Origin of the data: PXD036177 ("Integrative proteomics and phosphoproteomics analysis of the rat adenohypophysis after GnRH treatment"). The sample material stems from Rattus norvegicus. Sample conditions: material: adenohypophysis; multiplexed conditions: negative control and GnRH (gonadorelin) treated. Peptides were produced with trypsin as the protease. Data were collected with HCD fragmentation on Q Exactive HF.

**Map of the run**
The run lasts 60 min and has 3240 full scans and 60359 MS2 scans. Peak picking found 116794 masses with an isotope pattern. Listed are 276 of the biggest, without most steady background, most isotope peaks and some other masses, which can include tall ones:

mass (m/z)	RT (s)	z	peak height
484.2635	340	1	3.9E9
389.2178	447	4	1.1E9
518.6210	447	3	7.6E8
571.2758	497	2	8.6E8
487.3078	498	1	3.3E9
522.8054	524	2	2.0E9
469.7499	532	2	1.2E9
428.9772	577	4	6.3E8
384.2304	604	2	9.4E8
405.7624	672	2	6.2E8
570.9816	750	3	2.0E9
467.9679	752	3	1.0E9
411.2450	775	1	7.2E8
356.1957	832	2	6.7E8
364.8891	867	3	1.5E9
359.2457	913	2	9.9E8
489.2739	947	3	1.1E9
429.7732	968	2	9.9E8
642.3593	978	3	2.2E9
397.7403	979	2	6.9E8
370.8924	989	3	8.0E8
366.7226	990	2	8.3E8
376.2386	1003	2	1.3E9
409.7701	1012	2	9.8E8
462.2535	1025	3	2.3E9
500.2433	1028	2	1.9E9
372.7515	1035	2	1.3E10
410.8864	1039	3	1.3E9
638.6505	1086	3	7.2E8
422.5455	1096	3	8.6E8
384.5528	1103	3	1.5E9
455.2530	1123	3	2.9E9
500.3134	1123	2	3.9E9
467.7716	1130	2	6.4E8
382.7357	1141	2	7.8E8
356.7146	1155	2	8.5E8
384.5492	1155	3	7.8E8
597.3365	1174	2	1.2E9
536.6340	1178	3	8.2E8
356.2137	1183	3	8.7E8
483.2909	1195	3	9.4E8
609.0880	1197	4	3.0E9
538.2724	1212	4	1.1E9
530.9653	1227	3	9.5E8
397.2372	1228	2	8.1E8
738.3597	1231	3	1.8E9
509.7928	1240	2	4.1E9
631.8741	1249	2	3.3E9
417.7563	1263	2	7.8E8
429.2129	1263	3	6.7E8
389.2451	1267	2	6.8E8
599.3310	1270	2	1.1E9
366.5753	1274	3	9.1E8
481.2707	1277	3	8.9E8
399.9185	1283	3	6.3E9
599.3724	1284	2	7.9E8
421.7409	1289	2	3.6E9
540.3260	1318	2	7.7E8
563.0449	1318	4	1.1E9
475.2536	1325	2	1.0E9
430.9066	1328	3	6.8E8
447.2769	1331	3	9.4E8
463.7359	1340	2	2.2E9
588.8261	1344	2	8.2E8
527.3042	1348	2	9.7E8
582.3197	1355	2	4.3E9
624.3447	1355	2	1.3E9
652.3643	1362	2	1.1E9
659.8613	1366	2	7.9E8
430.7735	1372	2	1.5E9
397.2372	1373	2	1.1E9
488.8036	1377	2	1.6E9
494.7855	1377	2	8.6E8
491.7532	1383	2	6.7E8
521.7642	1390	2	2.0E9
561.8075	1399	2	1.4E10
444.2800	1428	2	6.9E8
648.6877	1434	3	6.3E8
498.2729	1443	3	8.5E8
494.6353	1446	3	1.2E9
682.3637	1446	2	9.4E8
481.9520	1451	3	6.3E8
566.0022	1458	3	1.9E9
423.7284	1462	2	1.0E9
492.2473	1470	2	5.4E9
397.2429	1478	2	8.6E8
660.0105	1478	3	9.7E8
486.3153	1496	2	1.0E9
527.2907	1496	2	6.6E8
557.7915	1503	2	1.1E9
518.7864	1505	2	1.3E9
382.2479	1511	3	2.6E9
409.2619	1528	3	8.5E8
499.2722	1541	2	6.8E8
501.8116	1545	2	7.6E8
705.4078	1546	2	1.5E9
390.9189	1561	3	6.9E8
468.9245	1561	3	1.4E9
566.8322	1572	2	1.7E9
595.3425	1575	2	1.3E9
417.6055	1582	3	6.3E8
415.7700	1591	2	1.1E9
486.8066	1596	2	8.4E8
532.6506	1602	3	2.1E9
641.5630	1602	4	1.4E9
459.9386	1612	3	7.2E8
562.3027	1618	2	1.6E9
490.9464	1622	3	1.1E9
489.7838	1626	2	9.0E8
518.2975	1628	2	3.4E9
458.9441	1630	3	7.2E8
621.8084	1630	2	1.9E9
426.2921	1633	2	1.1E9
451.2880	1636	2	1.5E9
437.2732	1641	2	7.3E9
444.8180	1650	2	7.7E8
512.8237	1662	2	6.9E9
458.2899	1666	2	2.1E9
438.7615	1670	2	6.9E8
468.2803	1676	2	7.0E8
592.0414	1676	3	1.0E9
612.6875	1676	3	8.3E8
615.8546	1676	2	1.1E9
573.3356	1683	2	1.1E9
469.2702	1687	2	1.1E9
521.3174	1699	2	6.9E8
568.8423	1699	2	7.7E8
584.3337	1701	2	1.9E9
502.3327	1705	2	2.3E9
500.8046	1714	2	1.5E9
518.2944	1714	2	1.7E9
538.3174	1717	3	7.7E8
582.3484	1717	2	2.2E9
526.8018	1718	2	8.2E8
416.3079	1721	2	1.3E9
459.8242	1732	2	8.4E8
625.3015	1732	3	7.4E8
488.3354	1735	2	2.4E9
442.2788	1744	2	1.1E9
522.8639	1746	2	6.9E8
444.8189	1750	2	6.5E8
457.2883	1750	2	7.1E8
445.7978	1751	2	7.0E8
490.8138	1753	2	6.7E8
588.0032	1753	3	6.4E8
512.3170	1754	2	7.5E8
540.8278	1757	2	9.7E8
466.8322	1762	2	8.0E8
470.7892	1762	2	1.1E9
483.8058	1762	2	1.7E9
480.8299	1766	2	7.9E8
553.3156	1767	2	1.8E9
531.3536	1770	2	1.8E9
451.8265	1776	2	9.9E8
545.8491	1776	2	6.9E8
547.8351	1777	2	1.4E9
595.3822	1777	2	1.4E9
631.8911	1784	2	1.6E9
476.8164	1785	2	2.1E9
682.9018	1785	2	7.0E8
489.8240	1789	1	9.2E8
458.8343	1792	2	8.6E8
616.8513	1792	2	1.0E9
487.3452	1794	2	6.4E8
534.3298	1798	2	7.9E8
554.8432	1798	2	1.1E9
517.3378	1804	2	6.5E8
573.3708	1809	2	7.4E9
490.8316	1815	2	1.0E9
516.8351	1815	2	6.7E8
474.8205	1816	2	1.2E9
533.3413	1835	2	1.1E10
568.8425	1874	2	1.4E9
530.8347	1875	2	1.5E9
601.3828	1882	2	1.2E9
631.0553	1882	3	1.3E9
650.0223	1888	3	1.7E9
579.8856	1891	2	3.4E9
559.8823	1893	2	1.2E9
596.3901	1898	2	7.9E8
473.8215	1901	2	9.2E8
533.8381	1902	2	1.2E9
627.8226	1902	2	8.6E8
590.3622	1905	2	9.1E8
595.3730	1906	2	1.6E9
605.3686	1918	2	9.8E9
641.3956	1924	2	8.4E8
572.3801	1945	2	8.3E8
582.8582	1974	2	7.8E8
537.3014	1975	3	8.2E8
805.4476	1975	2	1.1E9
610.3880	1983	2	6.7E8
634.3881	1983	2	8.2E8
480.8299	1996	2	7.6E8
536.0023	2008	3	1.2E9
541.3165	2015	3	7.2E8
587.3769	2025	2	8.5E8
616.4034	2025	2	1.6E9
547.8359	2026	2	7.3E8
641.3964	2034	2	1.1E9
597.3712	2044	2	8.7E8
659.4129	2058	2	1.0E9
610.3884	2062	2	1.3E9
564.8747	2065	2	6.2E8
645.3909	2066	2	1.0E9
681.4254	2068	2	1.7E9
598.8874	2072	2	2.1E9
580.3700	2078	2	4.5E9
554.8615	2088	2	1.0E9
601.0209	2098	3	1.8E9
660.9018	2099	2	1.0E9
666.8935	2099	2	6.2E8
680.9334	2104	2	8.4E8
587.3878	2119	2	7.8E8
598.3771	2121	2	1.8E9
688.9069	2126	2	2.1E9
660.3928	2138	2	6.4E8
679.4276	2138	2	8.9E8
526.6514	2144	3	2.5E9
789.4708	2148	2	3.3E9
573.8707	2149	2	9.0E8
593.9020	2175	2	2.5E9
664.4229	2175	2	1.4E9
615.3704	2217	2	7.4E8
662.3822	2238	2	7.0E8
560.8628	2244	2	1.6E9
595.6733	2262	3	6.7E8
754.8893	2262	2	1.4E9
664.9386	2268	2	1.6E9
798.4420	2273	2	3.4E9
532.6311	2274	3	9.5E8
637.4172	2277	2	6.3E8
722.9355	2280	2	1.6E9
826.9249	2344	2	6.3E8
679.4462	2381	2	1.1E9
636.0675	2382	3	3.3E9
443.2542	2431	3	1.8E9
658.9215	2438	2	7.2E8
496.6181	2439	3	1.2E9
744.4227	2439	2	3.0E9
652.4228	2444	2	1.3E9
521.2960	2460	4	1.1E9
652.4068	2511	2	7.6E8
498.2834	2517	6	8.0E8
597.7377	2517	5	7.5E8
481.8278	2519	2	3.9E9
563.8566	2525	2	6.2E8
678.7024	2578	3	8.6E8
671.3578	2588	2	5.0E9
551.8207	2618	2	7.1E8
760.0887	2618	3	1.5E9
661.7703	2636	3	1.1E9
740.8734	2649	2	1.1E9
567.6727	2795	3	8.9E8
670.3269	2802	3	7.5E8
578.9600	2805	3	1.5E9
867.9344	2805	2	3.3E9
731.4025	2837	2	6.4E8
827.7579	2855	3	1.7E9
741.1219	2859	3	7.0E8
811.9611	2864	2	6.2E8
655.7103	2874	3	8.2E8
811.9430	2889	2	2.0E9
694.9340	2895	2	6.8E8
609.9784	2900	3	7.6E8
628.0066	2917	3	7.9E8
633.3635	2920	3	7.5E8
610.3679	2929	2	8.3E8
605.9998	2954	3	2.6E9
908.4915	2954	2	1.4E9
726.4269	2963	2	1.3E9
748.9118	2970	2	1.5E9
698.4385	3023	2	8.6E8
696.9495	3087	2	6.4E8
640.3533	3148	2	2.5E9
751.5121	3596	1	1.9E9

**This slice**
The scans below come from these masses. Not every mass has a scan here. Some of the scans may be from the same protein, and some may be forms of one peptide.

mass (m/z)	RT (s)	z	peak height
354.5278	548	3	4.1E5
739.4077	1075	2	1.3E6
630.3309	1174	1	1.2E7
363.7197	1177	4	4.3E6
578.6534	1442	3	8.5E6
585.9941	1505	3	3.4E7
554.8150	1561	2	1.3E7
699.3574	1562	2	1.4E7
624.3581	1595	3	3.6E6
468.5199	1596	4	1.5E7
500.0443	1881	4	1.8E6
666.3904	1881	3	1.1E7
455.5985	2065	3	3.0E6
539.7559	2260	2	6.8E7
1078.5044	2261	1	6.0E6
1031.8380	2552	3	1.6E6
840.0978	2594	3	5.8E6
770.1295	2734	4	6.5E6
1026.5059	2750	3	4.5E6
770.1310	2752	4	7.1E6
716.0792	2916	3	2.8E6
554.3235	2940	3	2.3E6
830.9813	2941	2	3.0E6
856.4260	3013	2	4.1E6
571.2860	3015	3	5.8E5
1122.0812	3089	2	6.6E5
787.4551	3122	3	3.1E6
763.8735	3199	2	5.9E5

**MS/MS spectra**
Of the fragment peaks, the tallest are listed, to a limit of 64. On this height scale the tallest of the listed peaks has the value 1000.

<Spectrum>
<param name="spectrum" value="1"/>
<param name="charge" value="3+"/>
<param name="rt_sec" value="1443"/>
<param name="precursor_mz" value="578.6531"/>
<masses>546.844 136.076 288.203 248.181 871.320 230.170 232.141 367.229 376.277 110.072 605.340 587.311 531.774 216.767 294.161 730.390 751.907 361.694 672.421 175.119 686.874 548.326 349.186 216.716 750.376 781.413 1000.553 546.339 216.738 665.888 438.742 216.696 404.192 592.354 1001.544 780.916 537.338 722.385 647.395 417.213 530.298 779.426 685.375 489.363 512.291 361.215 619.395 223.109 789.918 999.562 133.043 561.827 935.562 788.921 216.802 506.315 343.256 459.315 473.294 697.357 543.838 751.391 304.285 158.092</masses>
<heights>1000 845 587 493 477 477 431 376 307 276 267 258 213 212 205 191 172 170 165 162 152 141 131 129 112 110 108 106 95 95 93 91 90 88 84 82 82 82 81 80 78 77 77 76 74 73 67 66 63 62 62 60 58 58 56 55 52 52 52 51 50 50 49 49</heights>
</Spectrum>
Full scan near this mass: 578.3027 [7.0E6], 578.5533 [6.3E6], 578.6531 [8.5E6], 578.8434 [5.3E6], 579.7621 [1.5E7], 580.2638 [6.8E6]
Labelled peaks: y1 +R = 175.12, y2 +G = 232.14, y4 +GD = 404.19, y6^2 +K[TMT6plex]D = 438.74, y8^2 +AD = 531.77, b4 = 672.42, b8^2 = 665.89, b10^2 +GD = 751.91, y1-NH3 = 158.09, tag ion = 230.17
Putative peptide: [TMT6plex]-TIIN[Deamidated]ADK[TMT6plex]DGDGR (prob. 40%)
Source protein: Calcineurin subunit B type 1 (Ppp3r1, P63100), if the peptide is right

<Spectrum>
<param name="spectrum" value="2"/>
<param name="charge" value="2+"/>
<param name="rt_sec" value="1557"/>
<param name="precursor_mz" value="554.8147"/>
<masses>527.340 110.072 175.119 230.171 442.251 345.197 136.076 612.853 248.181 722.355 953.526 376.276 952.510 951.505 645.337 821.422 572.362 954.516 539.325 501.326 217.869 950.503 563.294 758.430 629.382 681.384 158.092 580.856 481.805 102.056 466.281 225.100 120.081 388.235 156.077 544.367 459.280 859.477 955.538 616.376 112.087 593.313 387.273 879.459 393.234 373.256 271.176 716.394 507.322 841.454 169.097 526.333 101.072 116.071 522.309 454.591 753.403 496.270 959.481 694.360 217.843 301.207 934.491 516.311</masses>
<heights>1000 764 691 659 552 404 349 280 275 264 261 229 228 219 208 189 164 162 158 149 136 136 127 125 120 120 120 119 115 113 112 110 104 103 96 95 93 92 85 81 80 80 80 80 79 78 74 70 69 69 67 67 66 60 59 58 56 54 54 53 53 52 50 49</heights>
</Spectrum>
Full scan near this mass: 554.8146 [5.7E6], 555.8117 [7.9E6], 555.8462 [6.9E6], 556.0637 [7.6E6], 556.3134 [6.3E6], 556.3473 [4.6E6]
Labelled peaks: y1 +R = 175.12, y3 +VI = 387.27, y4 +E = 516.31, y6 +AE = 716.39, b1 +[TMT6plex]-Y = 393.23, b3 +AE = 593.31, b4 +E = 722.36, b5 +V = 821.42, y1-NH3 = 158.09, y2-NH3 = 271.18, a4 = 694.36, imm. E = 102.06, imm. R-NH3 = 112.09, imm. Y = 136.08, tag ion = 230.17
Putative peptide: [TMT6plex]-YAEEVIR (prob. 95%)
Source protein: Haloacid dehalogenase like hydrolase domain containing 5 (Hdhd5, D3ZQB6)

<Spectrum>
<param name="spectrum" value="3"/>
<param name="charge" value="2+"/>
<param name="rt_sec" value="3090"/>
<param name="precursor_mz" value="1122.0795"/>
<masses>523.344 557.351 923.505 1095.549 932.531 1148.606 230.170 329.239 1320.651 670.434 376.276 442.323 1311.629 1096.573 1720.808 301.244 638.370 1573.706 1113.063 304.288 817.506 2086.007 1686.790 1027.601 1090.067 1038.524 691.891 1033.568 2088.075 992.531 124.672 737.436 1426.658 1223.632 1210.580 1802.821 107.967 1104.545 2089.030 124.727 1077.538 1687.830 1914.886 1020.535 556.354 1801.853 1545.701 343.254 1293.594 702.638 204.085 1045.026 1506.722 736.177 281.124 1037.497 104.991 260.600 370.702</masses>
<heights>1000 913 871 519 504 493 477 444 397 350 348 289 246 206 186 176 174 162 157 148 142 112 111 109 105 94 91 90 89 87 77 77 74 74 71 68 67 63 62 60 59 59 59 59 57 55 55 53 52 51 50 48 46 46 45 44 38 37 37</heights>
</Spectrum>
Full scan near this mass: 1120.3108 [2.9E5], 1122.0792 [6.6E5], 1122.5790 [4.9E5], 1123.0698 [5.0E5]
Labelled peaks: y1 +K[TMT6plex] = 376.28, y2 +F = 523.34, y3 +D = 638.37, y4 +V = 737.44, y6 +GE = 923.51, y7 +N[Deamidated] = 1038.52, y8 +G = 1095.55, y9 +D = 1210.58, y10 +T = 1311.63, y11 +D = 1426.66, y12 +F = 1573.71, y13 +I = 1686.79, y14 +D = 1801.85, b1 +[TMT6plex]-V = 329.24, b2 +I = 442.32, b3 +D = 557.35, b4 +I = 670.43, b5 +F = 817.51, b6 +D = 932.53, b7 +T = 1033.57, b8 +D = 1148.61, b10 +GN[Deamidated] = 1320.65, b12 +GE = 1506.72, b14 +VD = 1720.81, y7-H2O = 1020.54, y8-H2O = 1077.54, a1 = 301.24, parent-H2O^2 = 1113.06, tag ion = 230.17
Putative peptide: [TMT6plex]-VIDIFDTDGN[Deamidated]GEVDFK[TMT6plex] (prob. 99%)
Source protein: Calcineurin subunit B type 1 (Ppp3r1, P63100)

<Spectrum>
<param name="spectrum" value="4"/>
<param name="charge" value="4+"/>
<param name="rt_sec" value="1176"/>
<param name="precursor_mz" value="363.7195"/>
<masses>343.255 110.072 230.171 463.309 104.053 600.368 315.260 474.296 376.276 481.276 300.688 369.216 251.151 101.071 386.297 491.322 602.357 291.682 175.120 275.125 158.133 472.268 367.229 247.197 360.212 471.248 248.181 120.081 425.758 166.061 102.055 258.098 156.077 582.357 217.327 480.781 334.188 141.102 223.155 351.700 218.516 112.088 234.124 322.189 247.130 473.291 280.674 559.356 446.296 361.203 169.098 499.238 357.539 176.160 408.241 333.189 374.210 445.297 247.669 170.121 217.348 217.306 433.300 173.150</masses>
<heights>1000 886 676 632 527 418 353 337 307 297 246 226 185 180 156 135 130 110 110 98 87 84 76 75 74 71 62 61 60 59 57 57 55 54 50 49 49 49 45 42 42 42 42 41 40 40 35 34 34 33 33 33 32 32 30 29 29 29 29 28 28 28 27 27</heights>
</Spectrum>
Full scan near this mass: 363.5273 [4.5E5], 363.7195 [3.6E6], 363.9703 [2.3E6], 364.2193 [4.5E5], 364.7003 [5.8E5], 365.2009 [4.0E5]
Labelled peaks: y1 +K[TMT6plex] = 376.28, y3 +SH = 600.37, y3^2 = 300.69, y4^2 +H = 369.22, b1 +[TMT6plex]-L = 343.26, y3-H2O = 582.36, y3-H2O^2 = 291.68, y4-H2O^2 = 360.21, a1 = 315.26, imm. Q = 101.07, imm. M = 104.05, imm. H = 110.07, tag ion = 230.17
Putative peptide: [TMT6plex]-LLQMHSHK[TMT6plex] (prob. 50%); or [TMT6plex]-LLQMHHSK[TMT6plex] (prob. 30%)
Source protein: Potassium voltage-gated channel subfamily Q member 3 (Kcnq3, A0A0H2UI30), if the peptide is right

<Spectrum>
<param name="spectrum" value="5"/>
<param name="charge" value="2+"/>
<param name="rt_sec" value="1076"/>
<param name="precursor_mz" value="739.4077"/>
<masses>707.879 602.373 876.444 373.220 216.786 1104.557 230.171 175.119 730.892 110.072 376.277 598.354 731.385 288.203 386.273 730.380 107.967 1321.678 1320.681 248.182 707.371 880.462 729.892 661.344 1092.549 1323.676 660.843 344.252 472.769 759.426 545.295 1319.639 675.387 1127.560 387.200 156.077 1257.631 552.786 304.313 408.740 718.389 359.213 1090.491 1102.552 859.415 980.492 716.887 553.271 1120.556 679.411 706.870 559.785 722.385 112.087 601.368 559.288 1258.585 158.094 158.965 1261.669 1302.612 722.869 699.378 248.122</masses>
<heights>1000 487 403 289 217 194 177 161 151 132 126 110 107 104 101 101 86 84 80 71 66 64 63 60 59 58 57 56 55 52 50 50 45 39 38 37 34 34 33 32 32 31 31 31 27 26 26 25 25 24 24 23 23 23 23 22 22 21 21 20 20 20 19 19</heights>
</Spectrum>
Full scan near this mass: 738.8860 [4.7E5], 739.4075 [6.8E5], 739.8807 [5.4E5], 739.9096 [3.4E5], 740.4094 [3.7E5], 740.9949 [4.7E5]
Labelled peaks: y1 +K[TMT6plex] = 376.28, y3 +PE = 602.37, y5 +YD = 880.46, y7 +PD = 1092.55, b1 +[TMT6plex]-R = 386.27, b3 +PD = 598.35, b5 +YD = 876.44, b5-NH3 = 859.42, parent-NH3^2 = 730.89, imm. R-NH3 = 112.09, tag ion = 230.17
Putative peptide: [TMT6plex]-RPDYDPEK[TMT6plex] (prob. 65%)
Source protein: Conserved oligomeric Golgi complex subunit 5 (Cog5, A0A8I6G993), if the peptide is right

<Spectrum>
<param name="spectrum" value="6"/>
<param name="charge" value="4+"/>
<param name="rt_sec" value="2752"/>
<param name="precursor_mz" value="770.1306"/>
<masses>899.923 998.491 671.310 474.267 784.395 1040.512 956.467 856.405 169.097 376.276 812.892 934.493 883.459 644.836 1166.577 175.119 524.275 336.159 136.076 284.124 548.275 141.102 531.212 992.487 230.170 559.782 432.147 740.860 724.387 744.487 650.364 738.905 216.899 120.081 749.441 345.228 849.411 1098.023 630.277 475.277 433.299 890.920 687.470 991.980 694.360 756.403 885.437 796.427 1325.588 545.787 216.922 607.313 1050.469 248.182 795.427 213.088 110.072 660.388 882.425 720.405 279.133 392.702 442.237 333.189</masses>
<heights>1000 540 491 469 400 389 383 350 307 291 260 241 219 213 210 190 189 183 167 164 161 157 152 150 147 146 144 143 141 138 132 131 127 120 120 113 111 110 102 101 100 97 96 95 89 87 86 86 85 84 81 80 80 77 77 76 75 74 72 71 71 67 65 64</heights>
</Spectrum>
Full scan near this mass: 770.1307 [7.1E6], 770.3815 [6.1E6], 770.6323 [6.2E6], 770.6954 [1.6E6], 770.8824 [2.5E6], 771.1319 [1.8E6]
Labelled peaks: y1 +R = 175.12, y3 +GL = 345.23, y4 +E = 474.27, y7 +PYD = 849.41, y13^2 = 740.86, y15^2 +SG = 812.89, y16^2 +S = 856.41, y17^2 +S = 899.92, y18^2 +I = 956.47, y19^2 +A = 991.98, y20^2 +P = 1040.51, y21^2 +D = 1098.02, b2 +[TMT6plex]-YM = 524.28, b3 +M[Oxidation] = 671.31, b4 +I = 784.40, b5 +V = 883.46, b6 +D = 998.49, b8 +PA = 1166.58, y17-H2O^2 = 890.92, b3-CH4SO = 607.31, b6-CH4SO = 934.49, a4 = 756.40, internal PA-CO = 141.10, internal PA = 169.10, internal DP = 213.09, internal DPA = 284.12, imm. Y = 136.08, tag ion = 230.17, y19^2 iso1 = 992.49
Putative peptide: [TMT6plex]-YMM[Oxidation]IVDPAISSSGPAGSYRPYDEGLR (prob. 95%)
Source protein: Lysosomal alpha-glucosidase (Gaa, Q6P7A9)

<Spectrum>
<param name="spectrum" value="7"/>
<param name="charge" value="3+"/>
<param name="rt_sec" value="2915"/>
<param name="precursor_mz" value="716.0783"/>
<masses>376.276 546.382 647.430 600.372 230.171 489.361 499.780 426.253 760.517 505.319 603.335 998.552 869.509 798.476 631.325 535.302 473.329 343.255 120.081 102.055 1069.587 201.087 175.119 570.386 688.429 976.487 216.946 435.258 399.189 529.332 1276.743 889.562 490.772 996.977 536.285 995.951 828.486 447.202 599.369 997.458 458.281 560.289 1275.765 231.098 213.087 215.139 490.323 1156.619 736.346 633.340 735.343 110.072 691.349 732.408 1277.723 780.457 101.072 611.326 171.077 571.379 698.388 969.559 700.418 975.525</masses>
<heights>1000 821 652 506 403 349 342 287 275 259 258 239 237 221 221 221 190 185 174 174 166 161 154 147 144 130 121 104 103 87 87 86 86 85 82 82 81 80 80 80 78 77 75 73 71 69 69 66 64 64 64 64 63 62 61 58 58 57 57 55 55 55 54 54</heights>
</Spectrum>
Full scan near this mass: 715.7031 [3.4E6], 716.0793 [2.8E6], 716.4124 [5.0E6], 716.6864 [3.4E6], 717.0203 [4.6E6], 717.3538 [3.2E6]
Labelled peaks: y1 +K[TMT6plex] = 376.28, y2 +L = 489.36, y3 +G = 546.38, y4 +T = 647.43, y5 +L = 760.52, y6 +E = 889.56, y10 = 1277.72, b1 +[TMT6plex]-I = 343.26, b2 +W = 529.33, b3 +A = 600.37, b5 +PT = 798.48, b6 +A = 869.51, b7 +E = 998.55, b8 +A = 1069.59, b9 +S = 1156.62, b5-H2O = 780.46, internal AE = 201.09, internal TE-H2O = 213.09, internal LT = 215.14, internal TE = 231.10, internal PTAE = 399.19, imm. E = 102.06, tag ion = 230.17
Putative peptide: [TMT6plex]-IWAPTAEASTELTGLK[TMT6plex] (prob. 99%)
Source protein: DDB1- and CUL4-associated factor 8 (Dcaf8, Q5U2M6)

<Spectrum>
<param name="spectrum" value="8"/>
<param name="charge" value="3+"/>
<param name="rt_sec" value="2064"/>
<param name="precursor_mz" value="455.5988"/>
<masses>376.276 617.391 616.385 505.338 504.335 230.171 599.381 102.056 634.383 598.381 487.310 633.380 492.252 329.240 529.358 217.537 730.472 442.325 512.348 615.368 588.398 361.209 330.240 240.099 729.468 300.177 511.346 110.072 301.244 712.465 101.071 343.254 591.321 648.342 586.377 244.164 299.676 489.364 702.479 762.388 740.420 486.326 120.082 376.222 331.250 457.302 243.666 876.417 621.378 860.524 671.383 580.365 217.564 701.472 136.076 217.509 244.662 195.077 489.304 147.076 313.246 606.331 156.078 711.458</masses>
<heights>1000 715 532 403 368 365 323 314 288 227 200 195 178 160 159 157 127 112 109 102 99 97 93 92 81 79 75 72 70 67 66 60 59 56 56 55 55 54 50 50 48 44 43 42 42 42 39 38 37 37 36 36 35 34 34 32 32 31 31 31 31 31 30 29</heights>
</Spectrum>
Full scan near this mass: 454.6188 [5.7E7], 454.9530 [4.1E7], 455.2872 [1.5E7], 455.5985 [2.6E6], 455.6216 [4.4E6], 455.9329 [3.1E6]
Labelled peaks: y1 +K[TMT6plex] = 376.28, y2 +L = 489.36, b1 +[TMT6plex]-M = 361.21, b2 +M = 492.25, b3 +V = 591.32, b4 +G = 648.34, b5 +N = 762.39, b6 +N = 876.42, y3-NH3 = 586.38, tag ion = 230.17
Putative peptide: [TMT6plex]-MMVGNNLK[TMT6plex] (prob. 99%)
Source protein: Calcineurin subunit B type 1 (Ppp3r1, P63100) (or a close relative)

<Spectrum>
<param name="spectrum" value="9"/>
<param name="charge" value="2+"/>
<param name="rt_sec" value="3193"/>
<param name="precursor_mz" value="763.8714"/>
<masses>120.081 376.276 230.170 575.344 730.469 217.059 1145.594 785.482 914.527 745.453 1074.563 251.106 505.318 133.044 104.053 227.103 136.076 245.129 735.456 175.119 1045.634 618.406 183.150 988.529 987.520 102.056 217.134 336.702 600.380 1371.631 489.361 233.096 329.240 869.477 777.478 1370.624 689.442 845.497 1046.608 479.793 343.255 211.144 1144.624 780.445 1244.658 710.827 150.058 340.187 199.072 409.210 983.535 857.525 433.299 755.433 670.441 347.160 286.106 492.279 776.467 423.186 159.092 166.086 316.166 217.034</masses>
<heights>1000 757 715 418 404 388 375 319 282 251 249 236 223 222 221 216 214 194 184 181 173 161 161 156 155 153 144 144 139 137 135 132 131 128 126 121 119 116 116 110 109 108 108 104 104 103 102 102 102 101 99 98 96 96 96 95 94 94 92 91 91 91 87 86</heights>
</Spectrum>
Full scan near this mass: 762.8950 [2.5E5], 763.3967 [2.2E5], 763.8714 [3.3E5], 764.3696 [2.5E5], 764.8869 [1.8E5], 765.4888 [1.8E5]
Labelled peaks: y1 +M = 150.06, y2 +T = 251.11, b1 +[TMT6plex]-L = 343.26, b3 +MT = 575.34, b5 +PI = 785.48, b6 +E = 914.53, b7 +C[Carbamidomethyl] = 1074.56, b8 +A = 1145.59, y2-H2O = 233.10, internal PIE = 340.19, imm. E = 102.06, imm. M = 104.05, imm. C(cam) = 133.04, tag ion = 230.17
Putative peptide: [TMT6plex]-LMTPIEC[Carbamidomethyl]AMTM (prob. 99%)
Source protein: HEAT repeat containing 5B (Heatr5b, A0ABK0LGW6)

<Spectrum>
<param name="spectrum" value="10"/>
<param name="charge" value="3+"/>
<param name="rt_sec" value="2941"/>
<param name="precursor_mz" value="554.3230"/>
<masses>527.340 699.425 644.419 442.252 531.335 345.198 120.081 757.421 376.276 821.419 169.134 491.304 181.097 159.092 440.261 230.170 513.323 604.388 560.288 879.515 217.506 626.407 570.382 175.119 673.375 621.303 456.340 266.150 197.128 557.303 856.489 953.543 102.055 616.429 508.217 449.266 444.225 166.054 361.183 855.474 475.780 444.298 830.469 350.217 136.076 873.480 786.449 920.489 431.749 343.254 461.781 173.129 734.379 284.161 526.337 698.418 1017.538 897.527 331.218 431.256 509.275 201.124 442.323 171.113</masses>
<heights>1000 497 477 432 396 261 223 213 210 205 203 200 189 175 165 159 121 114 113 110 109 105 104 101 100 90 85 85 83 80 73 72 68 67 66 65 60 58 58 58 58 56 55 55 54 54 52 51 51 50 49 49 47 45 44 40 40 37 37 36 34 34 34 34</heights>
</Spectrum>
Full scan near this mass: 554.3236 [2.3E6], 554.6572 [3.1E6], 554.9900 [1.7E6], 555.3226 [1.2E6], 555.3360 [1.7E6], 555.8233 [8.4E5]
Labelled peaks: y1 +R = 175.12, y3 +GE = 361.18, y3^2 = 181.10, y4 +M[Oxidation] = 508.22, y5 +L = 621.30, y7 +SL = 821.42, y8 +V = 920.49, y9 +P = 1017.54, y9^2 = 509.28, b1 +[TMT6plex]-T = 331.22, b2 +L = 444.30, b3 +S = 531.34, b4 +I = 644.42, y7-CH4SO = 757.42, y8-CH4SO = 856.49, y9-CH4SO = 953.54, y10-NH3^2 = 557.30, b3-H2O = 513.32, b4-H2O = 626.41, internal PVS-H2O = 266.15, internal PVS = 284.16, imm. E = 102.06, tag ion = 230.17
Putative peptide: [TMT6plex]-TLSIPVSLLM[Oxidation]GER (prob. 99%)
Source protein: a variant or close relative of Lysosomal alpha-glucosidase (Gaa, Q6P7A9)

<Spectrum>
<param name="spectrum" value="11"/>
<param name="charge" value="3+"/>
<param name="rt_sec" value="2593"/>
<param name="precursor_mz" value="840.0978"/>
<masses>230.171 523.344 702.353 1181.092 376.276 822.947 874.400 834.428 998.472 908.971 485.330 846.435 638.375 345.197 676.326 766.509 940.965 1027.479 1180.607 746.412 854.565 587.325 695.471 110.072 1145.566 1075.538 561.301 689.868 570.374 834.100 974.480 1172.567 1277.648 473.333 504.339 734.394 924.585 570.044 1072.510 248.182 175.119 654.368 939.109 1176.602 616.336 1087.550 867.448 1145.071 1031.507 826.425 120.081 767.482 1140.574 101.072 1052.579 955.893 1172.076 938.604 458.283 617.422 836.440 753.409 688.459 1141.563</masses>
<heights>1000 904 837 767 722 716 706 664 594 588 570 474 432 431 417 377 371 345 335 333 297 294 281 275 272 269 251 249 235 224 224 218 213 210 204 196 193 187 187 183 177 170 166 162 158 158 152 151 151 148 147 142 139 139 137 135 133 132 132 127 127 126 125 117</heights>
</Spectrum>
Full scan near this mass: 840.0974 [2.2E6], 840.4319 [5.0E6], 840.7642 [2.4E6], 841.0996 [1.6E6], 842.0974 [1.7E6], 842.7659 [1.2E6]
Labelled peaks: y1 +K[TMT6plex] = 376.28, y2 +F = 523.34, y3 +D = 638.38, y4 +D = 753.41, y5 +N = 867.45, y6 +C[Carbamidomethyl] = 1027.48, y9^2 +K[TMT6plex]FI = 822.95, y11^2 +GD = 908.97, y14^2 +IED = 1087.55, b1 +[TMT6plex]-D = 345.20, b2 +I = 458.28, b3 +E = 587.33, b4 +D = 702.35, b6 +GD = 874.40, b7^2 +K[TMT6plex] = 616.34, b8^2 +F = 689.87, b9^2 +I = 746.41, b10^2 +C[Carbamidomethyl] = 826.43, b12^2 +ND = 940.97, b13^2 +D = 998.47, parent-H2O^3 = 834.10, parent-NH3^3 = 834.43, imm. F = 120.08, tag ion = 230.17
Putative peptide: [TMT6plex]-DIEDGDK[TMT6plex]FIC[Carbamidomethyl]NDDFK[TMT6plex] (prob. 99%)
Source protein: Cullin-4B (Cul4b, A6JMK5)

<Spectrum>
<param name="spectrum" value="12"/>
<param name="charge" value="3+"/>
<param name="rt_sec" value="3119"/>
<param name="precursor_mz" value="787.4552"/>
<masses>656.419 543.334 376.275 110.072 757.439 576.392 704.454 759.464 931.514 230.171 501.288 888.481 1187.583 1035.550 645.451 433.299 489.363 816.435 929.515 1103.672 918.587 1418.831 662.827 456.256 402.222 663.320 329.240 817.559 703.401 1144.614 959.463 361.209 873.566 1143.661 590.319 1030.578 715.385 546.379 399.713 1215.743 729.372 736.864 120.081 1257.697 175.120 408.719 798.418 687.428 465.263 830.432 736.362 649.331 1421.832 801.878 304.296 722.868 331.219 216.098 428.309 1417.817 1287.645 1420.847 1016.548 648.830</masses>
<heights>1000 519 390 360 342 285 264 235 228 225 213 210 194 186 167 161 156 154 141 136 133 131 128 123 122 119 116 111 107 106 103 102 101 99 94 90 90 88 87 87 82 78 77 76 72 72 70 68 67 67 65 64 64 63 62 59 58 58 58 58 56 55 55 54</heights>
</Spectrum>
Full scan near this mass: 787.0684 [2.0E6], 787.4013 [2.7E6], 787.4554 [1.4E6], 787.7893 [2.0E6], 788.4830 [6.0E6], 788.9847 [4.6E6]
Labelled peaks: y1 +K[TMT6plex] = 376.28, y2 +L = 489.36, y3 +S = 576.39, y4 +Q = 704.45, y6 +TL = 918.59, y8 +GQ = 1103.67, y15^2 = 931.51, b1 +[TMT6plex]-T = 331.22, b5 = 715.39, b6 +T = 816.44, b7 +L = 929.52, b8 +S = 1016.55, b9 +Q = 1144.61, b10 +L = 1257.70, y4-NH3 = 687.43, y8-H2O^2 = 543.33, b6-H2O = 798.42, tag ion = 230.17
Putative peptide: [TMT6plex]-TPASETLSQLGQTLQSLK[TMT6plex] (prob. 99%)
Source protein: Neuronal pentraxin-1 (Nptx1, P47971)
Likely interfering peptide: [TMT6plex]-GDVPMTEIDHFMPLLMQR [z=3] - y1 = 175.12, b2 = 402.22, b3 = 501.29, y6 = 757.44, b6 = 830.43, y7 = 888.48, y8 = 1035.55, b9 = 1187.58, y10 = 1287.65

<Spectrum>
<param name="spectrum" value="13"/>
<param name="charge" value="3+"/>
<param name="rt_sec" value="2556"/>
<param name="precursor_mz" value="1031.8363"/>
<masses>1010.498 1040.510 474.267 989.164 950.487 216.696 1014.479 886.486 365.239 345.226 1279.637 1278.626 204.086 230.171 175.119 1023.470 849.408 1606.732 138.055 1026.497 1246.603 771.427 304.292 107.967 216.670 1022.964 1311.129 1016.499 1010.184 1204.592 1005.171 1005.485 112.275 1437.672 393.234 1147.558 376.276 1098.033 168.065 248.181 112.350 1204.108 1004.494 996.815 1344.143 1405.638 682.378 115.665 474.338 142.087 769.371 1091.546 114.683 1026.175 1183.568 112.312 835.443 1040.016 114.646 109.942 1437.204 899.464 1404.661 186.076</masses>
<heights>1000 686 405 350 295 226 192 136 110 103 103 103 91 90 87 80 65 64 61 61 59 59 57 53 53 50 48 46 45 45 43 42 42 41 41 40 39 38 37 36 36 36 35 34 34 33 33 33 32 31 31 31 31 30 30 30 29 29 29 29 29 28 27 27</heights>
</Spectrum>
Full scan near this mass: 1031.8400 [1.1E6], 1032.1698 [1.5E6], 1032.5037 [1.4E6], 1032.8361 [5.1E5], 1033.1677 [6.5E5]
Relative to scan 6, this peptide measures about 15.99 Da heavier. The peaks in common include scan 6's y1, y3, y4, y7, y20^2 and y21^2. Moved by the same mass: scan 6's b5 to 899.46, b6 to 1014.48.
Labelled peaks: y1 +R = 175.12, y3 +GL = 345.23, y4 +E = 474.27, y7 +PYD = 849.41, y14^2 = 769.37, y20^2 = 1040.51, y21^2 +D = 1098.03, y22^2 +V = 1147.56, y23^2 +I = 1204.11, b1 +[TMT6plex]-Y = 393.23, b5 = 899.46, b6 +D = 1014.48, b6-CH4SO = 950.49, a1 = 365.24, parent-CH4SO^3 = 1010.50, parent-NH3^3 = 1026.18, tag ion = 230.17
Putative peptide: [TMT6plex]-YM[Oxidation]M[Oxidation]IVDPAISSSGPAGSYRPYDEGLR (prob. 90%)
Source protein: Lysosomal alpha-glucosidase (Gaa, Q6P7A9)

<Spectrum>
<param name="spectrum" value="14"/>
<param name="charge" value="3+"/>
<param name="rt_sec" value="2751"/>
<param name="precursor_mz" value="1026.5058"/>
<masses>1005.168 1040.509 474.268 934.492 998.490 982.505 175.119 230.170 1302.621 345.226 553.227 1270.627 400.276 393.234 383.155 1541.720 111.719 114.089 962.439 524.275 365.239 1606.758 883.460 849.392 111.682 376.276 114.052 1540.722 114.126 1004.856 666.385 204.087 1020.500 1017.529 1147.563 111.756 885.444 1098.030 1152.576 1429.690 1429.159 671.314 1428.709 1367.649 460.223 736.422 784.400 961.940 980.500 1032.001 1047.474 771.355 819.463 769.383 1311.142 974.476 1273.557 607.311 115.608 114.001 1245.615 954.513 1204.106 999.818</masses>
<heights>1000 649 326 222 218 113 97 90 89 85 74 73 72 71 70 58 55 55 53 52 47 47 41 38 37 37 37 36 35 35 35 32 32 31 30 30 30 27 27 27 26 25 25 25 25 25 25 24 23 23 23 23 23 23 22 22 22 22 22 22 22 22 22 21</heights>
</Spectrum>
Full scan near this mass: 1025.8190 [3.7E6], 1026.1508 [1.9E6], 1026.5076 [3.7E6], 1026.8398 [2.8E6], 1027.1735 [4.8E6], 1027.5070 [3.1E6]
Same neutral mass as scan 6, at another charge and at about the same time. Shared peaks include that scan's b4, b5, b6, y1, y3, y4, y20^2 and y21^2.
Labelled peaks: y1 +R = 175.12, y3 +GL = 345.23, y4 +E = 474.27, y14^2 = 769.38, y20^2 = 1040.51, y21^2 +D = 1098.03, y22^2 +V = 1147.56, y23^2 +I = 1204.11, b1 +[TMT6plex]-Y = 393.23, b2 +M = 524.28, b3 +M[Oxidation] = 671.31, b4 +I = 784.40, b5 +V = 883.46, b6 +D = 998.49, b22^2 = 1302.62, y15-H2O = 1606.76, y20-NH3^2 = 1032.00, b3-CH4SO = 607.31, b5-CH4SO = 819.46, b6-CH4SO = 934.49, a1 = 365.24, parent-CH4SO^3 = 1005.17, parent-H2O^3 = 1020.50, tag ion = 230.17
Putative peptide: [TMT6plex]-YMM[Oxidation]IVDPAISSSGPAGSYRPYDEGLR (prob. 85%)
Source protein: Lysosomal alpha-glucosidase (Gaa, Q6P7A9)

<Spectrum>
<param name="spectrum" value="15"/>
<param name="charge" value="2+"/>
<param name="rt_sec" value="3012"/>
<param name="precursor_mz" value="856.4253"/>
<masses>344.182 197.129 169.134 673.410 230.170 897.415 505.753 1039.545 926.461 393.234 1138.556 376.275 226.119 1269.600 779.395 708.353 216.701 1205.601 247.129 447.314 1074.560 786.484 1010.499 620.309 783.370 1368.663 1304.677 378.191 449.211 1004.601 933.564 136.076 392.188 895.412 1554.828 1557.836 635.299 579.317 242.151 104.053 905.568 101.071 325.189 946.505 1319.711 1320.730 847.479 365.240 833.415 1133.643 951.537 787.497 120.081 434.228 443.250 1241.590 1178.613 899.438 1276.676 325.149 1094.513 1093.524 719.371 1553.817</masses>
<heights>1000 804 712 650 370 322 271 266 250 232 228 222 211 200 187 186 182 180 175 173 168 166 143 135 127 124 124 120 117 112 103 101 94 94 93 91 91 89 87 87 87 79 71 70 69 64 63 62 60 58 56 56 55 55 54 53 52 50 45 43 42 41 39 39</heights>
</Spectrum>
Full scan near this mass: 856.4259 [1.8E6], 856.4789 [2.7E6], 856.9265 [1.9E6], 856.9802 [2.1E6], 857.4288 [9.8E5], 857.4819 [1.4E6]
Labelled peaks: y2 +VE = 247.13, y3 +P = 344.18, y4 +V = 443.25, b2 +[TMT6plex]-GM[Oxidation] = 434.23, b3 +W = 620.31, b4 +Y = 783.37, b5 +N = 897.42, b6 +L = 1010.50, b7 +Q = 1138.56, b8 +M = 1269.60, b9 +V = 1368.66, b4-CH4SO = 719.37, b5-CH4SO = 833.42, b6-CH4SO = 946.51, b7-CH4SO = 1074.56, b8-CH4SO = 1205.60, imm. Q = 101.07, imm. M = 104.05, imm. Y = 136.08, tag ion = 230.17
Putative peptide: [TMT6plex]-GM[Oxidation]WYNLQMVPVE (prob. 98%)
Source protein: Lysosomal alpha-glucosidase (Gaa, Q6P7A9)

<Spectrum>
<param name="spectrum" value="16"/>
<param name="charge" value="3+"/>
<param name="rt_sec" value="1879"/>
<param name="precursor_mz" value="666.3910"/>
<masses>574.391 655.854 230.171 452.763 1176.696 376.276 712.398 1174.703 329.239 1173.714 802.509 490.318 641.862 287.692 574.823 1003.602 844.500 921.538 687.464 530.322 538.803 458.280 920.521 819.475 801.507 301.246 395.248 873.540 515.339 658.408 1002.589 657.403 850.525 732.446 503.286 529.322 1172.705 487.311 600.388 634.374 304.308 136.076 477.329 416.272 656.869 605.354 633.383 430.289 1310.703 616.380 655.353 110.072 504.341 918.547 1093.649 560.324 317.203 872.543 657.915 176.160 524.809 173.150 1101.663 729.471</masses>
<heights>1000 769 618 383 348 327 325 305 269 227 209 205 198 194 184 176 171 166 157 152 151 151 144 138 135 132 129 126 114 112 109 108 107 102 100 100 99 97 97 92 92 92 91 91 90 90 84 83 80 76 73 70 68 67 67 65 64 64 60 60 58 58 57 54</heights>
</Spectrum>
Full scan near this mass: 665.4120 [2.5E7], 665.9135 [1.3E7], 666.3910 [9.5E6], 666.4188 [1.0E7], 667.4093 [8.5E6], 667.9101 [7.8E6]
Labelled peaks: y1 +K[TMT6plex] = 376.28, y2 +T = 477.33, y3^2 +P = 287.69, y4 +L = 687.46, y5 +Y = 850.53, y8 +TAA = 1093.65, b1 +[TMT6plex]-S = 317.20, b3^2 +K[TMT6plex]D = 395.25, b4^2 +D = 452.76, b5^2 +T = 503.29, b6^2 +A = 538.80, b8 +AY = 1310.70, b8^2 = 655.85, b9^2 +L = 712.40, imm. Y = 136.08, tag ion = 230.17
Putative peptide: [TMT6plex]-SK[TMT6plex]DDTAAYLPTK[TMT6plex] (prob. 99%)
Source protein: HEAT repeat containing 5B (Heatr5b, A0ABK0LGW6)

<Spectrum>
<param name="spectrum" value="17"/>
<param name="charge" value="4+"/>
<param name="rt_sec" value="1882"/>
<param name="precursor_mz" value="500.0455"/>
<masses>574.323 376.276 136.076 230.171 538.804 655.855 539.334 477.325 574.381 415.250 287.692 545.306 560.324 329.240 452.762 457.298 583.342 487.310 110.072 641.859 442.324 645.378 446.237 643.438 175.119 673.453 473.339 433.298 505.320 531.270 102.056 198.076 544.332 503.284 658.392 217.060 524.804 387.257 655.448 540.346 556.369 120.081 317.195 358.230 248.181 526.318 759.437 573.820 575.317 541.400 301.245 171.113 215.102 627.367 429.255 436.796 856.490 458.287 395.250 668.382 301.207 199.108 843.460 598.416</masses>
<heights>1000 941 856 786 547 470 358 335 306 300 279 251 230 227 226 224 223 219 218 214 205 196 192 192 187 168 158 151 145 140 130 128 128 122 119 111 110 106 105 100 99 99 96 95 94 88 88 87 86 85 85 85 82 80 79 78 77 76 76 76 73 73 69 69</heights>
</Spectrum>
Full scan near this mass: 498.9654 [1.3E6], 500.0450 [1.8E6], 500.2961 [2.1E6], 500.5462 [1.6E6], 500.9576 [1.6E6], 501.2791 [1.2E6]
The same neutral mass as scan 16, in a different charge state and at about the same time. Shared peaks include scan 16's b3^2, b4^2, b5^2, b6^2, b8^2, y1, y2 and y3^2.
Labelled peaks: y1 +K[TMT6plex] = 376.28, y2 +T = 477.33, y3 +P = 574.38, y3^2 = 287.69, b3^2 +[TMT6plex]-SK[TMT6plex]D = 395.25, b4^2 +D = 452.76, b5^2 +T = 503.28, b6^2 +A = 538.80, b7^2 +A = 574.32, b8^2 +Y = 655.86, y3-H2O = 556.37, internal PT-CO = 171.11, internal PT = 199.11, imm. Y = 136.08, tag ion = 230.17
Putative peptide: [TMT6plex]-SK[TMT6plex]DDTAAYLPTK[TMT6plex] (prob. 99%)
Source protein: HEAT repeat containing 5B (Heatr5b, A0ABK0LGW6)

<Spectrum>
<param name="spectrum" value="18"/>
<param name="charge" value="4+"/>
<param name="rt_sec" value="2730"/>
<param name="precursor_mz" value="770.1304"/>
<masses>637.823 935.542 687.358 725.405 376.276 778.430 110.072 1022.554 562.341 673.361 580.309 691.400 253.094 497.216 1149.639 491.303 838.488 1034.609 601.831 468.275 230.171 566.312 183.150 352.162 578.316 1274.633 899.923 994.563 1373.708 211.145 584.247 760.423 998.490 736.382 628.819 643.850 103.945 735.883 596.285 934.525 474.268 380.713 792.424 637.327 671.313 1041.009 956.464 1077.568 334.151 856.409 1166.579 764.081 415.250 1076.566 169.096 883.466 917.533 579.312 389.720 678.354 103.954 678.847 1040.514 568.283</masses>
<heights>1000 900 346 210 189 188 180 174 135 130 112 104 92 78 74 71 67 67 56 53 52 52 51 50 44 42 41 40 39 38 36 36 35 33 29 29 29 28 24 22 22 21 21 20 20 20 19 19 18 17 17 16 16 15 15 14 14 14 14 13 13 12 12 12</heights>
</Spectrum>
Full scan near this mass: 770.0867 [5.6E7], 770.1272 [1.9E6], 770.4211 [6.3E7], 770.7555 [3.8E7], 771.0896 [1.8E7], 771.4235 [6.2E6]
Labelled peaks: y4 = 474.27, y16^2 = 856.41, y17^2 +S = 899.92, y18^2 +I = 956.46, y20^2 +PA = 1040.51, b3 +[TMT6plex]-YMM[Oxidation] = 671.31, b5 +IV = 883.47, b6 +D = 998.49, b8 +PA = 1166.58, tag ion = 230.17, y20^2 iso1 = 1041.01
Putative peptide: [TMT6plex]-YMM[Oxidation]IVDPAISSSGPAGSYRPYDEGLR (prob. 50%); or [TMT6plex]-YM[Oxidation]MIVDPAISSSGPAGSYRPYDEGLR (prob. 40%)
Source protein: Lysosomal alpha-glucosidase (Gaa, Q6P7A9)
Likely interfering peptide: [TMT6plex]-GQYISPFHDVPIYADK[TMT6plex] [z=3] - y1 = 376.28, b2 = 415.25, y2 = 491.30, y3 = 562.34, b3 = 578.32, b4 = 691.40, y4 = 725.41, b5 = 778.43, y5 = 838.49, y6 = 935.54, b7 = 1022.55, y7 = 1034.61, y8 = 1149.64, b9 = 1274.63, b10 = 1373.71

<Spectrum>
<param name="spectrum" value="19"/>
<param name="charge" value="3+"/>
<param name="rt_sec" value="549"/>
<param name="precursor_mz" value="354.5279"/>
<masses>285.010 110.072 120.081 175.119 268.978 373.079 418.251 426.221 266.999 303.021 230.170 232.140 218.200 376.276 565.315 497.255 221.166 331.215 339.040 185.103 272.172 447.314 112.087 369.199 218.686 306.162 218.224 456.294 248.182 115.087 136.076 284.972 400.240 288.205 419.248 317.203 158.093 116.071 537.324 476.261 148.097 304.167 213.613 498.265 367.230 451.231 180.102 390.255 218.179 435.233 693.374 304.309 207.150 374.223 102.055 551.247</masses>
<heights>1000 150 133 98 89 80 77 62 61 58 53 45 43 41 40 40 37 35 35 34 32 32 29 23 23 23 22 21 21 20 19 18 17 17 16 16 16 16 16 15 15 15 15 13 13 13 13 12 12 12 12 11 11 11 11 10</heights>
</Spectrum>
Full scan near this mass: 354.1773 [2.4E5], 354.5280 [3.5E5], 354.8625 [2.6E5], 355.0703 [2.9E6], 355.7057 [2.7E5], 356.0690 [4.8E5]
Labelled peaks: y1 +R = 175.12, y2 +G = 232.14, y3 +H = 369.20, y3^2 = 185.10, y4 +G = 426.22, y4^2 = 213.61, y5 +A = 497.26, b1 +[TMT6plex]-S = 317.20, b2 +T = 418.25, b3 +F = 565.32, b5 +AG = 693.37, y1-NH3 = 158.09, b2-H2O = 400.24, b7-H2O^2 = 435.23, a2 = 390.26, a3 = 537.32, imm. H = 110.07, imm. R-NH3 = 112.09, imm. F = 120.08, tag ion = 230.17
Putative peptide: [TMT6plex]-STFAGHGR (prob. 99%)
Source protein: Lysosomal alpha-glucosidase (Gaa, Q6P7A9)

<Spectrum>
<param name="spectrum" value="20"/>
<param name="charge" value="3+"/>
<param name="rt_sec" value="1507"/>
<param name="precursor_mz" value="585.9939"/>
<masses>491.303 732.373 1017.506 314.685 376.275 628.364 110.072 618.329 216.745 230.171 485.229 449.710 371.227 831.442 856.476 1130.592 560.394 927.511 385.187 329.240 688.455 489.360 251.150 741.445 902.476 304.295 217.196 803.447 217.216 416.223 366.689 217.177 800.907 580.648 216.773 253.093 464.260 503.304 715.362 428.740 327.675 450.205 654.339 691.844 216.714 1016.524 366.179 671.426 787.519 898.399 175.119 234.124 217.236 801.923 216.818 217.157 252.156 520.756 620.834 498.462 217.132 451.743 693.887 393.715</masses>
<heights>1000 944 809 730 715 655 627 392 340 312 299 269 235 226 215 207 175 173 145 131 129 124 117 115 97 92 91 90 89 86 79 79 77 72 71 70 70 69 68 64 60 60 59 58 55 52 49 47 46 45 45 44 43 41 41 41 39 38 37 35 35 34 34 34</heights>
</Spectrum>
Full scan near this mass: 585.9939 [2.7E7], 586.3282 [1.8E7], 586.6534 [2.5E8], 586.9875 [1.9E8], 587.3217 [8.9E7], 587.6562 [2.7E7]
Labelled peaks: y1 +K[TMT6plex] = 376.28, y2 +L = 489.36, y3 +A = 560.39, y4 +Q = 688.46, y5 +V = 787.52, b4 = 654.34, b4^2 = 327.68, b5^2 +D = 385.19, b6 +E = 898.40, b6^2 = 449.71, b7^2 +A = 485.23, y4-NH3 = 671.43, imm. H = 110.07, tag ion = 230.17
Putative peptide: [TMT6plex]-DATHDEAVQALK[TMT6plex] (prob. 99%)
Source protein: Beta-1-syntrophin (Sntb1, A6HRH8)
Likely interfering peptide: [TMT6plex]-VSSDNVADLHDK[TMT6plex] [z=3] - y2 = 491.30, b3 = 503.30, b4 = 618.33, y3 = 628.36, b5 = 732.37, y4 = 741.45, b6 = 831.44, y5 = 856.48, b7 = 902.48, y6 = 927.51, b8 = 1017.51, b9 = 1130.59

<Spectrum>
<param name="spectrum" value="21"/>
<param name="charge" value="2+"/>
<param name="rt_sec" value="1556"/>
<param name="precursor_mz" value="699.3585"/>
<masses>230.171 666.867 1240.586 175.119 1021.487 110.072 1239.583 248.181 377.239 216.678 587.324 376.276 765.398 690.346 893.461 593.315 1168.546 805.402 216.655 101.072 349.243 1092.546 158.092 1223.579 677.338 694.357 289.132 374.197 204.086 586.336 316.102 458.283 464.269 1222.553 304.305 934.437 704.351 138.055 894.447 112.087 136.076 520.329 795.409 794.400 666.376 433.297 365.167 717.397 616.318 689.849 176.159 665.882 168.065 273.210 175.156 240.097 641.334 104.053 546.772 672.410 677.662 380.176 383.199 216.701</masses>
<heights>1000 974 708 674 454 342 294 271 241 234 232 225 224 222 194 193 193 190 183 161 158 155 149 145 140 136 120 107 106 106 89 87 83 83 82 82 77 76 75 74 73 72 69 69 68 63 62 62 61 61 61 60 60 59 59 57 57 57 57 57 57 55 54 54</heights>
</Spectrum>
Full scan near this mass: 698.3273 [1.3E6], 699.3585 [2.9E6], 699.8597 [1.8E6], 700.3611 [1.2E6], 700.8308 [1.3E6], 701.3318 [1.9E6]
Labelled peaks: y1 +R = 175.12, y6 = 704.35, y7 +T = 805.40, y8 +E = 934.44, y9 +S = 1021.49, b1 +[TMT6plex]-F = 377.24, b2 +S = 464.27, b3 +E = 593.32, b4 +T = 694.36, b5 +A = 765.40, b6 +Q = 893.46, b8 +QA = 1092.55, b9 +M = 1223.58, y1-NH3 = 158.09, y2-NH3 = 289.13, a1 = 349.24, parent-H2O^2 = 690.35, imm. Q = 101.07, imm. M = 104.05, imm. R-NH3 = 112.09, tag ion = 230.17
Putative peptide: [TMT6plex]-FSETAQQAMR (prob. 99%)
Source protein: Lysosomal alpha-glucosidase (Gaa, Q6P7A9)

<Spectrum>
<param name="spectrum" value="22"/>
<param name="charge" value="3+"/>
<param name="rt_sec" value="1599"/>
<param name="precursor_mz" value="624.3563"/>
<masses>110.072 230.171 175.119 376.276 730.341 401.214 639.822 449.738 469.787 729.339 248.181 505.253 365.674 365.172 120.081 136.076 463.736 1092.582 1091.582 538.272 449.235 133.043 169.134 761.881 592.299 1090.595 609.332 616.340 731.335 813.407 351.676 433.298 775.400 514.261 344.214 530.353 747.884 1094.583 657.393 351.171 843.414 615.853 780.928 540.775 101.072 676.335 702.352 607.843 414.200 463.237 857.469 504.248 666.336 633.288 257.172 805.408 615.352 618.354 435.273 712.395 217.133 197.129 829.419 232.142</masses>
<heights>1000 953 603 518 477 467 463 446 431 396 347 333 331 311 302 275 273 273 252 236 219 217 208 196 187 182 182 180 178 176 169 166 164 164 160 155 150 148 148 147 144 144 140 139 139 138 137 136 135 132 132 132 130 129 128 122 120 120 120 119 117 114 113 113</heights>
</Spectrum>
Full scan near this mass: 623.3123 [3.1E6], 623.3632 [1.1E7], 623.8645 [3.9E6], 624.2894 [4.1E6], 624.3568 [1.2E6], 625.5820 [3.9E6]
Labelled peaks: y1 +K[TMT6plex] = 376.28, y2^2 +H = 257.17, y4 +SG = 657.39, b6^2 = 469.79, b8^2 +FE = 607.84, parent-H2O^3 = 618.35, imm. Q = 101.07, imm. H = 110.07, imm. F = 120.08, tag ion = 230.17
Putative peptide: [TMT6plex]-RQPVLDFESGHK[TMT6plex] (prob. 90%)
Source protein: DDB1- and CUL4-associated factor 8 (Dcaf8, Q5U2M6)

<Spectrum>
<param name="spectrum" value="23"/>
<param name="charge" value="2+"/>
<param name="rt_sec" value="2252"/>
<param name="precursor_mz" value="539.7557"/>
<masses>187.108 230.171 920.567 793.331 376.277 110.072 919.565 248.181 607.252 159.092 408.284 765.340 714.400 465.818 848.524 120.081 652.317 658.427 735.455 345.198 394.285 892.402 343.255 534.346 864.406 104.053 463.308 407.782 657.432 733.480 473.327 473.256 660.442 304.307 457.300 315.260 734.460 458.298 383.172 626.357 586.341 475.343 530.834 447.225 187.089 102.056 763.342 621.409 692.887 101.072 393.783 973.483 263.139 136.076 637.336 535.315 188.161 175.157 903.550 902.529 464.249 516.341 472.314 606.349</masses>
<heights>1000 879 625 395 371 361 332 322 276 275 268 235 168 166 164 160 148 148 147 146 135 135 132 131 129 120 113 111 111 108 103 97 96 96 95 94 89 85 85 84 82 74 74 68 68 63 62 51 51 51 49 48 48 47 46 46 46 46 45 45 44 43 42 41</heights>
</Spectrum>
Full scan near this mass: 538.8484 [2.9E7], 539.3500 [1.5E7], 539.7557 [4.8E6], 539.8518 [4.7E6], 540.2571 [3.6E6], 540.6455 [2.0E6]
Labelled peaks: y2 +PA = 187.11, b2 +[TMT6plex]-GC[Carbamidomethyl] = 447.23, b3 +C[Carbamidomethyl] = 607.25, b4 +W = 793.33, b5 +V = 892.40, a4 = 765.34, a5 = 864.41, imm. W = 159.09, tag ion = 230.17
Putative peptide: [TMT6plex]-GC[Carbamidomethyl]C[Carbamidomethyl]WVPA (prob. 85%)
Source protein: Lysosomal alpha-glucosidase (Gaa, Q6P7A9)

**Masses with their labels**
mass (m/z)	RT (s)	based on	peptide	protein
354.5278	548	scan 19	[TMT6plex]-STFAGHGR	Gaa
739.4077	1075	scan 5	[TMT6plex]-RPDYDPEK[TMT6plex] (uncertain)	Cog5, if the peptide is right
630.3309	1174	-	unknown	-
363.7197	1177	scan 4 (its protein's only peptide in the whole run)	[TMT6plex]-LLQMHSHK[TMT6plex] (uncertain)	Kcnq3, if the peptide is right (rests on one peptide)
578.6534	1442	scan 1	[TMT6plex]-TIIN[Deamidated]ADK[TMT6plex]DGDGR (only a guess)	Ppp3r1, if the peptide is right
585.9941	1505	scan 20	[TMT6plex]-DATHDEAVQALK[TMT6plex]	Sntb1
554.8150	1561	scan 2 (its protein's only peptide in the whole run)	[TMT6plex]-YAEEVIR	Hdhd5 (rests on one peptide)
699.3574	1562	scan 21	[TMT6plex]-FSETAQQAMR	Gaa
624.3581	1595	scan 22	[TMT6plex]-RQPVLDFESGHK[TMT6plex]	Dcaf8
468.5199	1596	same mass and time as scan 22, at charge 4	[TMT6plex]-RQPVLDFESGHK[TMT6plex]	Dcaf8
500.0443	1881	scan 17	[TMT6plex]-SK[TMT6plex]DDTAAYLPTK[TMT6plex]	Heatr5b
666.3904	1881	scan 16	[TMT6plex]-SK[TMT6plex]DDTAAYLPTK[TMT6plex]	Heatr5b
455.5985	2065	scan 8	[TMT6plex]-MMVGNNLK[TMT6plex]	Ppp3r1 (or a close relative)
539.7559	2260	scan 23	[TMT6plex]-GC[Carbamidomethyl]C[Carbamidomethyl]WVPA	Gaa
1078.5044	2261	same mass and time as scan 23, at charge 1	[TMT6plex]-GC[Carbamidomethyl]C[Carbamidomethyl]WVPA	Gaa
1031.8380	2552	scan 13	[TMT6plex]-YM[Oxidation]M[Oxidation]IVDPAISSSGPAGSYRPYDEGLR	Gaa
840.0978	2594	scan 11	[TMT6plex]-DIEDGDK[TMT6plex]FIC[Carbamidomethyl]NDDFK[TMT6plex]	Cul4b
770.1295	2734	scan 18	[TMT6plex]-YMM[Oxidation]IVDPAISSSGPAGSYRPYDEGLR (site uncertain)	Gaa
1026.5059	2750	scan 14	[TMT6plex]-YMM[Oxidation]IVDPAISSSGPAGSYRPYDEGLR	Gaa
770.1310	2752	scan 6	[TMT6plex]-YMM[Oxidation]IVDPAISSSGPAGSYRPYDEGLR	Gaa
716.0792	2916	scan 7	[TMT6plex]-IWAPTAEASTELTGLK[TMT6plex]	Dcaf8
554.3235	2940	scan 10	[TMT6plex]-TLSIPVSLLM[Oxidation]GER	a variant or close relative of Gaa
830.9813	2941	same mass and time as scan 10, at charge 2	[TMT6plex]-TLSIPVSLLM[Oxidation]GER	a variant or close relative of Gaa
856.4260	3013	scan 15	[TMT6plex]-GM[Oxidation]WYNLQMVPVE	Gaa
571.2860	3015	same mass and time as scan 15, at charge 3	[TMT6plex]-GM[Oxidation]WYNLQMVPVE	Gaa
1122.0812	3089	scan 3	[TMT6plex]-VIDIFDTDGN[Deamidated]GEVDFK[TMT6plex]	Ppp3r1
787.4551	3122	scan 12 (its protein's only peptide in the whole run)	[TMT6plex]-TPASETLSQLGQTLQSLK[TMT6plex]	Nptx1 (rests on one peptide)
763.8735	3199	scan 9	[TMT6plex]-LMTPIEC[Carbamidomethyl]AMTM	Heatr5b

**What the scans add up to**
- Scans 3 and 8: 2 peptides of Calcineurin subunit B type 1 (Ppp3r1, P63100). These scans cover residues 58-73 and 118-125 of its 170 residues. 1 of the peptides could also come from a close relative. Scan 1 may belong here too.
- Scans 6, 10, 13, 14, 15, 18, 19, 21 and 23: 6 peptides of Lysosomal alpha-glucosidase (Gaa, Q6P7A9) or of its close relatives.
- Scans 7 and 22: 2 peptides of DDB1- and CUL4-associated factor 8 (Dcaf8, Q5U2M6). These scans cover residues 219-230 and 498-513 of its 591 residues.
- Scans 9, 16 and 17: 2 peptides of HEAT repeat containing 5B (Heatr5b, A0ABK0LGW6). These scans cover residues 109-120 and 645-655 of its 2078 residues.